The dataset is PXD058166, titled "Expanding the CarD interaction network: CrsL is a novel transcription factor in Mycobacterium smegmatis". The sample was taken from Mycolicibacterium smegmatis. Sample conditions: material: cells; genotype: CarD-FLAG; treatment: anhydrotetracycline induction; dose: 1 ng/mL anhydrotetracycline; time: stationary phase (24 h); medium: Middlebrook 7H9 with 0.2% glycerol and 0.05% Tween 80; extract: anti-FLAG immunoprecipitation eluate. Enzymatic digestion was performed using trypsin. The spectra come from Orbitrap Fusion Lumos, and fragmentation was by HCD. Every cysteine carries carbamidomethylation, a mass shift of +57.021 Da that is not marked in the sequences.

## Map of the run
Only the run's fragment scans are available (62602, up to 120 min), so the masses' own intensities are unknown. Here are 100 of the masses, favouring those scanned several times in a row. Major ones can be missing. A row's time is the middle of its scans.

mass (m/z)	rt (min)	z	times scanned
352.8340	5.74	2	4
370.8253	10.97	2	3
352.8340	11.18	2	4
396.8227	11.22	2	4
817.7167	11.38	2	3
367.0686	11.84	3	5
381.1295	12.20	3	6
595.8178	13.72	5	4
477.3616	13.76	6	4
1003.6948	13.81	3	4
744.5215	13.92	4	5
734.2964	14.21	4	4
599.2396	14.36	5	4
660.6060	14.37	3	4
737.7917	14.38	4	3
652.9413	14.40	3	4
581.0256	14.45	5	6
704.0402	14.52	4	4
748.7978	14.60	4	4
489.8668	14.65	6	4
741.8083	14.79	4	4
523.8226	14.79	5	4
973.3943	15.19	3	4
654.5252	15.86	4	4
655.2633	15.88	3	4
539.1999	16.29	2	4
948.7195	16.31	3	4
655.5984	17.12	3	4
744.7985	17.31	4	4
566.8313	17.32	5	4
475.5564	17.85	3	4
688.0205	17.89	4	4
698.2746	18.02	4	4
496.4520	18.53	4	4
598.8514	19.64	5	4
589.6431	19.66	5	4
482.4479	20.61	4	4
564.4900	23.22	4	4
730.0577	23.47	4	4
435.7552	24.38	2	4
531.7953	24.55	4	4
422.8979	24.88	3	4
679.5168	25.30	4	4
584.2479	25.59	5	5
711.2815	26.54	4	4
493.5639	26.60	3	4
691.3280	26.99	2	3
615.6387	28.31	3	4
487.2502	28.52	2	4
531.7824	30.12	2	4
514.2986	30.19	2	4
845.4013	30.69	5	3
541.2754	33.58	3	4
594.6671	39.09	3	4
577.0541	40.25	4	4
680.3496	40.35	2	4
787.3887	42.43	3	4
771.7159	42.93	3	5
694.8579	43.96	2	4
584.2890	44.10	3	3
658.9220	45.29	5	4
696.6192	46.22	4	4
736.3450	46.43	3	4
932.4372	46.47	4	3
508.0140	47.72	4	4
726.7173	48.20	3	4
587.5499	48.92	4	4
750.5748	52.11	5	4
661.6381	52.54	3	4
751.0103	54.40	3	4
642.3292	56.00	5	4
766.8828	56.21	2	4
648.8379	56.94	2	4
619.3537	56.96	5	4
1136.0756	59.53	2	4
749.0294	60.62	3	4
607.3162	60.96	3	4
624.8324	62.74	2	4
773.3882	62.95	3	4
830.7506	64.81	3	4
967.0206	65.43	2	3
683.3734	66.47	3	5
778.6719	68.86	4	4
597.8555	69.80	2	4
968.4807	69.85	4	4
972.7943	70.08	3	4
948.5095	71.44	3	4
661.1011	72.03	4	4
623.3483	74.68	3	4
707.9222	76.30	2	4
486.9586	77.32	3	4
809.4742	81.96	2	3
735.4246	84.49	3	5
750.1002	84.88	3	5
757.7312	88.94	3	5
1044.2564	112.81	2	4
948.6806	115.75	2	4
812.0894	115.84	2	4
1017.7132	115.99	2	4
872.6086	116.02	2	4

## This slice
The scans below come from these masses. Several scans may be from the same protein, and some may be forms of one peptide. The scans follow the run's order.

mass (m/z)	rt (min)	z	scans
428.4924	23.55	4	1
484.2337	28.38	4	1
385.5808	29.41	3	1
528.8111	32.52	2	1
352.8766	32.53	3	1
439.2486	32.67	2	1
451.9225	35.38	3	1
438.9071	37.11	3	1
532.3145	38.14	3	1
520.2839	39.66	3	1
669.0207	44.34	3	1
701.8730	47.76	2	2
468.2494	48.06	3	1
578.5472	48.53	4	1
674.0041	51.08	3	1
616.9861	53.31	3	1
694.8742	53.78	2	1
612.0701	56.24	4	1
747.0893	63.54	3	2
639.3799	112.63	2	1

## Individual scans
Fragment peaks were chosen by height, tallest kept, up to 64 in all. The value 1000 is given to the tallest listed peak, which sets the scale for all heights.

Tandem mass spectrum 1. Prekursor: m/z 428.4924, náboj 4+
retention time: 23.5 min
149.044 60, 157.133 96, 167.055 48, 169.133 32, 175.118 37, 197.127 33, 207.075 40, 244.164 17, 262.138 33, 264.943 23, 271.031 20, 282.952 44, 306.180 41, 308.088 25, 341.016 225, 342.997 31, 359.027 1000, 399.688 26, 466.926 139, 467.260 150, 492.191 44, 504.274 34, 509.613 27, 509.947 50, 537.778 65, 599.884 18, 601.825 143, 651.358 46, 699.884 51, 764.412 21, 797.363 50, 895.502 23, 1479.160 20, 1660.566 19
Interpretation: AIGAPVKADRLDVTER
Certainty: 90%
From: Putative oxidoreductase SadH (MSMEI_4926, I7FJ79)
Fragment assignments:
175.118,y1
504.274,y4
537.778,y9++
601.825,y10++
651.358,y11++
699.884,y12++
466.926,y12+++
509.613,y14+++
157.133,a2
467.260,y12+++ 13C

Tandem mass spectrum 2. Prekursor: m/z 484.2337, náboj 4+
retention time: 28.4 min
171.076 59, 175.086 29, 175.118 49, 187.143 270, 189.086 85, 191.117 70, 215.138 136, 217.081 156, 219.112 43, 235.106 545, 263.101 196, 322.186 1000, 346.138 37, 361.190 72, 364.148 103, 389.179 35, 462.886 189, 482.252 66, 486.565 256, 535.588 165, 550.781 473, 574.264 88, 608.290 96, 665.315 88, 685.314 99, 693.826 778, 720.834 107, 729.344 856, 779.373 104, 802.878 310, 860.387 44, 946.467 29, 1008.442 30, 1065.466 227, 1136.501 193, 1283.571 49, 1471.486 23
Interpretation: ITDFAGNDHLEAGRDFR
Certainty: 99%
From: Glutamine--fructose-6-phosphate aminotransferase [isomerizing] (glmS, O68956)
Fragment assignments:
175.118,y1
322.186,y2
219.112,y3++
361.190,y6++
482.252,y8++
550.781,y9++
608.290,y10++
665.315,y11++
693.826,y12++
462.886,y12+++
729.344,y13++
486.565,y13+++
802.878,y14++
535.588,y14+++
860.387,y15++
215.138,b2
946.467,y8-NH3
685.314,y12-NH3++
720.834,y13-NH3++
187.143,a2
189.086,int(TD-CO)
217.081,int(TD)
235.106,int(DF-CO)
263.101,int(DF)
346.138,int(TDF-H2O)
364.148,int(TDF)

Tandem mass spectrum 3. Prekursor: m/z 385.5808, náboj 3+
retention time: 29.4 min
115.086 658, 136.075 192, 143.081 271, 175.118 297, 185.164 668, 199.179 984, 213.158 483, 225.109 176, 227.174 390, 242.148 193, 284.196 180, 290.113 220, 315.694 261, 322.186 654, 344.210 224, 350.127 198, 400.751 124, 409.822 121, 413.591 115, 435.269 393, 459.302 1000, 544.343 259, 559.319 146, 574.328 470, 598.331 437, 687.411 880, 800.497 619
Interpretation: AAVIILDGVRK
Certainty: 99%
From: Putative oxidoreductase SadH (MSMEI_4926, I7FJ79)
Fragment assignments:
459.302,y4
574.328,y5
687.411,y6
344.210,y6++
800.497,y7
400.751,y7++
143.081,b2
242.148,b3
115.086,a2
185.164,int(VI-CO)
199.179,int(II-CO)
213.158,int(VI)
227.174,int(II)
284.196,int(AVI)

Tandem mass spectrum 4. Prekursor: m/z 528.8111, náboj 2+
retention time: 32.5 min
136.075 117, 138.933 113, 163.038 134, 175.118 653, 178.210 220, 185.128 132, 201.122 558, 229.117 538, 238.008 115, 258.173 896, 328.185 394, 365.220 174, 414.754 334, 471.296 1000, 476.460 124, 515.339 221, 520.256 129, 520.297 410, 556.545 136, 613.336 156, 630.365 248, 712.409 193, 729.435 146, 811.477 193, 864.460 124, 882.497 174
Interpretation: DIVVDALRR
Certainty: 99%
From: Glutamine--fructose-6-phosphate aminotransferase [isomerizing] (glmS, O68956)
Fragment assignments:
175.118,y1
515.339,y4
258.173,y4++
630.365,y5
729.435,y6
365.220,y6++
414.754,y7++
471.296,y8++
229.117,b2
328.185,b3
882.497,b8
613.336,y5-NH3
712.409,y6-NH3
811.477,y7-NH3
201.122,a2
520.297,precursor-NH3++
185.128,int(AL)

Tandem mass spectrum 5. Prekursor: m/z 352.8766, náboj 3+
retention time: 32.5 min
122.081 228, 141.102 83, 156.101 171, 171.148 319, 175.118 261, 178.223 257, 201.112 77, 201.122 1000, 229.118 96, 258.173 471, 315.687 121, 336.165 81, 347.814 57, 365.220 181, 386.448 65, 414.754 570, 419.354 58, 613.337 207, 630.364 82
The same neutral mass as scan 4, at another charge and at about the same time. Shared peaks include scan 4's b2, y1, y4++, y5, y6++ and y7++.
Interpretation: DIVVDALRR
Certainty: 99%
From: Glutamine--fructose-6-phosphate aminotransferase [isomerizing] (glmS, O68956)
Fragment assignments:
175.118,y1
258.173,y4++
630.364,y5
315.687,y5++
365.220,y6++
414.754,y7++
229.118,b2
613.337,y5-NH3
201.122,a2

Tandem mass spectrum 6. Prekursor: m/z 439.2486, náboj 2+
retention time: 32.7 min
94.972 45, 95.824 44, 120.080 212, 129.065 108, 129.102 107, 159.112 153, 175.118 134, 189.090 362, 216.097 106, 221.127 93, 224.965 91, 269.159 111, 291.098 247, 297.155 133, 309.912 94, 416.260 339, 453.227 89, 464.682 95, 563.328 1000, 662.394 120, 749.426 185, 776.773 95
Interpretation: GASVFGIAR
Certainty: 99%
From: Short-chain dehydrogenase/reductase SDR (MSMEI_4257, I7FPS4)
Fragment assignments:
175.118,y1
416.260,y4
563.328,y5
662.394,y6
749.426,y7
129.065,b2
216.097,b3
297.155,b4-H2O
120.080,imm F

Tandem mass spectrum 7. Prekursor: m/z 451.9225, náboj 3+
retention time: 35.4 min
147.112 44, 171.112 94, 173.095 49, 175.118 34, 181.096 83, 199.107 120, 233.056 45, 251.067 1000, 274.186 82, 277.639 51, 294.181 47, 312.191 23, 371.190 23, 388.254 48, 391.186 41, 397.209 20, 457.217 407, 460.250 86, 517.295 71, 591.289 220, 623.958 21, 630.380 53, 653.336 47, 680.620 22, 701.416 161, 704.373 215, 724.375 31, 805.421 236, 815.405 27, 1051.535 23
Interpretation: HVGYPVALEGALK
Certainty: 99%
From: Glutamine--fructose-6-phosphate aminotransferase [isomerizing] (glmS, O68956)
Fragment assignments:
147.112,y1
388.254,y4
517.295,y5
630.380,y6
701.416,y7
457.217,b4
277.639,b5++
653.336,b6
724.375,b7
371.190,int(ALEG)

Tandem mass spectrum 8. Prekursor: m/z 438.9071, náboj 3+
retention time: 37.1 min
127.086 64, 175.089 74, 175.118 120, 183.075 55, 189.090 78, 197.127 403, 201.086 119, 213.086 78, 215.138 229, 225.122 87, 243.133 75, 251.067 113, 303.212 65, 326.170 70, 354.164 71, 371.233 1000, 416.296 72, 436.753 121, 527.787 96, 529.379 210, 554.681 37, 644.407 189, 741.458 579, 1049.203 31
Interpretation: ELEAMPDLIKR
Certainty: 99%
From: Glutamine--fructose-6-phosphate aminotransferase [isomerizing] (glmS, O68956)
Fragment assignments:
175.118,y1
303.212,y2
416.296,y3
529.379,y4
644.407,y5
741.458,y6
371.233,y6++
436.753,y7++
243.133,b2
527.787,y9-H2O++
225.122,b2-H2O
354.164,b3-H2O
215.138,a2
183.075,int(EA-H2O)
201.086,int(EA)
213.086,int(PD)
326.170,int(PDL)

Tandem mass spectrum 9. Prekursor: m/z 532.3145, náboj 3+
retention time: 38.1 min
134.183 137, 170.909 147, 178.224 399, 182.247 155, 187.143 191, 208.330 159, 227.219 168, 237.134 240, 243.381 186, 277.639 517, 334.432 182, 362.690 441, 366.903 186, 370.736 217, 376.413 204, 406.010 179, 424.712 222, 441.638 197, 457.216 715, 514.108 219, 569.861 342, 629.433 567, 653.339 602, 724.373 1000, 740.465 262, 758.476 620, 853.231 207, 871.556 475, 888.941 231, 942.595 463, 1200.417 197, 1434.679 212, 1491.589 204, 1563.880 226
Compared with scan 7, this peptide measures about 241.18 Da heavier. Shared peaks include scan 7's b4, b5++, b6 and b7. Shifted by that mass: scan 7's y4 to 629.433 (y6 here), y5 to 758.476 (y7 here), y6 to 871.556 (y8 here), y7 to 942.595 (y9 here).
Interpretation: HVGYPVALEGALKLK
Certainty: 99%
From: Glutamine--fructose-6-phosphate aminotransferase [isomerizing] (glmS, O68956)
Fragment assignments:
629.433,y6
758.476,y7
871.556,y8
942.595,y9
569.861,y11++
237.134,b2
457.216,b4
277.639,b5++
653.339,b6
724.373,b7
362.690,b7++
740.465,y7-H2O
370.736,y7-H2O++

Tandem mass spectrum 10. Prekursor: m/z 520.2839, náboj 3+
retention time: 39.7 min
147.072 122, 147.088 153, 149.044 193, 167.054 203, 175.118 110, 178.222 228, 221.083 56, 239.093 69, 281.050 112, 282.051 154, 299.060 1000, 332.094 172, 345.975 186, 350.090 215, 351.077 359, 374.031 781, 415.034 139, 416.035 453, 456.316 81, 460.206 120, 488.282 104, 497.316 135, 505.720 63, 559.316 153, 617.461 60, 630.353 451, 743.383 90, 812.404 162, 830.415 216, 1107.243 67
Interpretation: RVLAGMDSVAALAER
Certainty: 99%
From: Glutamine--fructose-6-phosphate aminotransferase [isomerizing] (glmS, O68956)
Fragment assignments:
175.118,y1
488.282,y4
559.316,y5
630.353,y6
497.316,b5
743.383,b7
830.415,b8
812.404,b8-H2O

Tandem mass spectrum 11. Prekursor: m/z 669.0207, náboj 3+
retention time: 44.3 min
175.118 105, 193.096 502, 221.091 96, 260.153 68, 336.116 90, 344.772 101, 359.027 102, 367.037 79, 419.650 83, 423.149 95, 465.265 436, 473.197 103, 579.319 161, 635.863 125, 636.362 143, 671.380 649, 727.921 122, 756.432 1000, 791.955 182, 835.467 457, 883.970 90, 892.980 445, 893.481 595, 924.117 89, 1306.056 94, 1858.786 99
Interpretation: GYDSAGIALIDGNGGLTVRR
Certainty: 99%
From: Glutamine--fructose-6-phosphate aminotransferase [isomerizing] (glmS, O68956)
Fragment assignments:
175.118,y1
465.265,y9++
579.319,y11++
635.863,y12++
671.380,y13++
727.921,y14++
756.432,y15++
791.955,y16++
835.467,y17++
892.980,y18++
221.091,b2
336.116,b3
423.149,b4
883.970,y18-H2O++
193.096,a2
636.362,y12++ 13C
893.481,y18++ 13C

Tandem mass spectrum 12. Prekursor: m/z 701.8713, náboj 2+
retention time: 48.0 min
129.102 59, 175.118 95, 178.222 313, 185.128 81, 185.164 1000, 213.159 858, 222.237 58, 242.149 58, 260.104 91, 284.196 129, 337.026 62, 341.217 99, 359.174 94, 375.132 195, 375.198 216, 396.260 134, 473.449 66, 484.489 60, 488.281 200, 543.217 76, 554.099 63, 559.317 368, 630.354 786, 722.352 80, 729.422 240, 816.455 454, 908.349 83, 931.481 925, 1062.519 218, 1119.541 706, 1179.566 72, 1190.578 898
Compared with scan 10, this peptide measures about 156.10 Da lighter. Recurring here: that scan's y1, y4, y5 and y6. Shifted by that mass: scan 10's b5 to 341.217 (b4 here).
Interpretation: VLAGMDSVAALAER
Certainty: 99%
From: Glutamine--fructose-6-phosphate aminotransferase [isomerizing] (glmS, O68956)
Fragment assignments:
175.118,y1
375.198,y3
488.281,y4
559.317,y5
630.354,y6
729.422,y7
816.455,y8
931.481,y9
1062.519,y10
1119.541,y11
1190.578,y12
213.159,b2
284.196,b3
341.217,b4
185.164,a2
185.128,int(LA)
242.149,int(LAG)
260.104,int(AGM)
375.132,int(AGMD)

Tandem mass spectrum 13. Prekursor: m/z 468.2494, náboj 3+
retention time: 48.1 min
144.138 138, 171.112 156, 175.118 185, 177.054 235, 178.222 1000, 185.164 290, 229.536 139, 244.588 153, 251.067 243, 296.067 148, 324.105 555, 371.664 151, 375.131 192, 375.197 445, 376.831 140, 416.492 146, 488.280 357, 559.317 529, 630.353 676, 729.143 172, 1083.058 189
The same neutral mass as scan 12, in a different charge state and at about the same time. Recurring here: that scan's y1, y3, y4, y5 and y6.
Interpretation: VLAGMDSVAALAER
Certainty: 90%
From: Glutamine--fructose-6-phosphate aminotransferase [isomerizing] (glmS, O68956)
Fragment assignments:
175.118,y1
375.197,y3
488.280,y4
559.317,y5
630.353,y6
185.164,a2
375.131,int(AGMD)

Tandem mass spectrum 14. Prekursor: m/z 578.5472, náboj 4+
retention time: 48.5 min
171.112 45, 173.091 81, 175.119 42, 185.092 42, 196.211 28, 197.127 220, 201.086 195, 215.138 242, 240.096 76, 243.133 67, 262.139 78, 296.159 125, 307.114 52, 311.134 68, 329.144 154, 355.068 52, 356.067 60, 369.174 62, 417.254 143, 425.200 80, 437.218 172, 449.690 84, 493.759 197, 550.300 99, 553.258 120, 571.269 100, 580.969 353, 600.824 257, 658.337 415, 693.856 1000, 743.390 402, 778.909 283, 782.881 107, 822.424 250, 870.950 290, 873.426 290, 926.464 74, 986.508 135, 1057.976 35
Interpretation: EIAEQPSAVADTLLGHFDKNR
Certainty: 99%
From: Glutamine--fructose-6-phosphate aminotransferase [isomerizing] (glmS, O68956)
Fragment assignments:
175.119,y1
417.254,y3
873.426,y7
437.218,y7++
986.508,y8
493.759,y8++
550.300,y9++
600.824,y10++
658.337,y11++
693.856,y12++
743.390,y13++
778.909,y14++
822.424,y15++
870.950,y16++
580.969,y16+++
243.133,b2
571.269,b5
926.464,y17-NH3++
296.159,b3-H2O
425.200,b4-H2O
553.258,b5-H2O
215.138,a2
171.112,int(AV)
173.091,int(AE-CO)
185.092,int(PS)
201.086,int(AE)
311.134,int(AEQ-H2O)
329.144,int(AEQ)

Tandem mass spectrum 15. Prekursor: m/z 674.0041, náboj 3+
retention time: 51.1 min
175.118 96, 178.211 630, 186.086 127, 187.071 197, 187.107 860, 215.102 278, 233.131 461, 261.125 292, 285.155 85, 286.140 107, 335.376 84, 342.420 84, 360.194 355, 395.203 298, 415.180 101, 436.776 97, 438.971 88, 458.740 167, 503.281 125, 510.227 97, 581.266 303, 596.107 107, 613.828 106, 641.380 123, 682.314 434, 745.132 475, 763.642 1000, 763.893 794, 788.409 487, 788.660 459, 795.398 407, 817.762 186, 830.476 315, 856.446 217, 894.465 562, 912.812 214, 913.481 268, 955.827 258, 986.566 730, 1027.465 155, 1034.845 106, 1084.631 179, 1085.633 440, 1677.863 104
Interpretation: DAVELGQDQAVVLTADGYR
Certainty: 99%
From: Glutamine--fructose-6-phosphate aminotransferase [isomerizing] (glmS, O68956)
Fragment assignments:
175.118,y1
395.203,y3
510.227,y4
581.266,y5
682.314,y6
795.398,y7
894.465,y8
187.071,b2
286.140,b3
415.180,b4
1027.465,b10

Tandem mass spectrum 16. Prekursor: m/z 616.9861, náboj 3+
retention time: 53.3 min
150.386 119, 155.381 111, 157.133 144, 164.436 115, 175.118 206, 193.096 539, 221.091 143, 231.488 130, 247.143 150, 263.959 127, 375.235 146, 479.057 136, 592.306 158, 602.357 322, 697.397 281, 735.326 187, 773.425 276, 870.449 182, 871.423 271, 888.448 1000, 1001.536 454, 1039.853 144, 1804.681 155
Interpretation: GYDSAGIALIDGNGGLTVR
Certainty: 90%
From: Glutamine--fructose-6-phosphate aminotransferase [isomerizing] (glmS, O68956)
Fragment assignments:
175.118,y1
375.235,y3
602.357,y6
773.425,y8
888.448,y9
1001.536,y10
221.091,b2
735.326,b8
871.423,y9-NH3
193.096,a2

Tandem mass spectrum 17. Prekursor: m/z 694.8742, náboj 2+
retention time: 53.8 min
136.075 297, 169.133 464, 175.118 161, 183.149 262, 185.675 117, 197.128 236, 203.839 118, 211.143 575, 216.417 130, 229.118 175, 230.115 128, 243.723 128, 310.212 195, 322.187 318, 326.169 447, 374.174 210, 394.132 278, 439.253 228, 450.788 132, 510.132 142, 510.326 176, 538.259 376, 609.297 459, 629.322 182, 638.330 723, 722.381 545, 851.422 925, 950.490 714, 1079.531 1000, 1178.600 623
Interpretation: LPVEVELASEFR
Certainty: 99%
From: Glutamine--fructose-6-phosphate aminotransferase [isomerizing] (glmS, O68956)
Fragment assignments:
175.118,y1
322.187,y2
538.259,y4
609.297,y5
722.381,y6
851.422,y7
950.490,y8
1079.531,y9
1178.600,y10
638.330,y11++
211.143,b2
310.212,b3
439.253,b4
629.322,y11-H2O++
183.149,a2
169.133,int(PV-CO)
197.128,int(PV)
229.118,int(VE)
326.169,int(PVE)

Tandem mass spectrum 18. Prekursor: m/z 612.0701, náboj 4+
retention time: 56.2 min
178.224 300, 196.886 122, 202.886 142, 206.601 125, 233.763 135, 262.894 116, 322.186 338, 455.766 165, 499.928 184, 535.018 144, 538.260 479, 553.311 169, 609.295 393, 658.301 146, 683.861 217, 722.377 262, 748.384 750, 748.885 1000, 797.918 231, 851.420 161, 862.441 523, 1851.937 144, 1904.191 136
Against scan 17, this peptide measures about 1056.52 Da heavier. The peaks in common include that scan's y2, y4, y5, y6 and y7.
Interpretation: YAIEHWTRLPVEVELASEFR
Certainty: 90%
From: Glutamine--fructose-6-phosphate aminotransferase [isomerizing] (glmS, O68956)
Fragment assignments:
322.186,y2
538.260,y4
609.295,y5
722.377,y6
851.420,y7
683.861,b11++
748.384,b12++
797.918,b13++
862.441,b14++
748.885,b12++ 13C

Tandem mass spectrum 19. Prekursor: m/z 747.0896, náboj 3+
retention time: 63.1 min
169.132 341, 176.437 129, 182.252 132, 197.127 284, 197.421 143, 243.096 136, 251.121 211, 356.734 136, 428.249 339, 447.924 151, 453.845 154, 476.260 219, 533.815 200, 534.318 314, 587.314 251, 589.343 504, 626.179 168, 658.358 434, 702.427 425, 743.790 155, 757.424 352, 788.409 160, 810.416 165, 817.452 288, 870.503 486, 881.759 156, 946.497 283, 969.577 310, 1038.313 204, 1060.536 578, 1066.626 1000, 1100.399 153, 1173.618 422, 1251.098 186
Interpretation: HGPIALIDENLPVIVVMPSPK
Certainty: 99%
From: Glutamine--fructose-6-phosphate aminotransferase [isomerizing] (glmS, O68956)
Fragment assignments:
428.249,y4
658.358,y6
757.424,y7
870.503,y8
969.577,y9
1066.626,y10
533.815,y10++
476.260,b5
589.343,b6
702.427,b7
817.452,b8
946.497,b9
1060.536,b10
1173.618,b11
587.314,b11++
169.132,int(PV-CO)
197.127,int(PV)

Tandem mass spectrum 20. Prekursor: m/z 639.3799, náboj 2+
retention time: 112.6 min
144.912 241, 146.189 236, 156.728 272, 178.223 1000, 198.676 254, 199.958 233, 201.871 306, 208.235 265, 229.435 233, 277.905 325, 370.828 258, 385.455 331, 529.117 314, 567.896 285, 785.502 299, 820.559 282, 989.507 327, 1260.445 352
Interpretation: no peptide assigned

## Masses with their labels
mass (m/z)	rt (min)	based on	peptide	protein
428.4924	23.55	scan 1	AIGAPVKADRLDVTER	Putative oxidoreductase SadH (I7FJ79)
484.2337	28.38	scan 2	ITDFAGNDHLEAGRDFR	glmS
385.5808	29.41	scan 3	AAVIILDGVRK	Putative oxidoreductase SadH (I7FJ79)
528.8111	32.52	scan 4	DIVVDALRR	glmS
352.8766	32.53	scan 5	DIVVDALRR	glmS
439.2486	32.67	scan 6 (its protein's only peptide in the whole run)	GASVFGIAR	Short-chain dehydrogenase/reductase SDR (I7FPS4) (rests on one peptide)
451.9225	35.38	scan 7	HVGYPVALEGALK	glmS
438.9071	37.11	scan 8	ELEAMPDLIKR	glmS
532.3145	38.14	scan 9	HVGYPVALEGALKLK	glmS
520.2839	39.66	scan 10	RVLAGMDSVAALAER	glmS
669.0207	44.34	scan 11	GYDSAGIALIDGNGGLTVRR	glmS
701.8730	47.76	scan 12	VLAGMDSVAALAER	glmS
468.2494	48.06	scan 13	VLAGMDSVAALAER	glmS
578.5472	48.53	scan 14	EIAEQPSAVADTLLGHFDKNR	glmS
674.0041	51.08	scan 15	DAVELGQDQAVVLTADGYR	glmS
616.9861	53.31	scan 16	GYDSAGIALIDGNGGLTVR	glmS
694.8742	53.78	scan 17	LPVEVELASEFR	glmS
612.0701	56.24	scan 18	YAIEHWTRLPVEVELASEFR	glmS
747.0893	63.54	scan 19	HGPIALIDENLPVIVVMPSPK	glmS
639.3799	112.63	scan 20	no label	-

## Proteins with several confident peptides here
- Scans 1 and 3: 2 peptides of Putative oxidoreductase SadH (MSMEI_4926, I7FJ79). These scans cover residues 52-67 and 225-235 of its 274 residues.
- Scans 2, 4, 5, 7, 8, 9, 10, 11, 12, 13, 14, 15, 16, 17, 18 and 19: 14 peptides of Glutamine--fructose-6-phosphate aminotransferase [isomerizing] (glmS, O68956). These scans cover residues 15-23, 28-47, 214-249, 272-292, 328-347, 452-476, 489-503 and 520-540 of its 628 residues.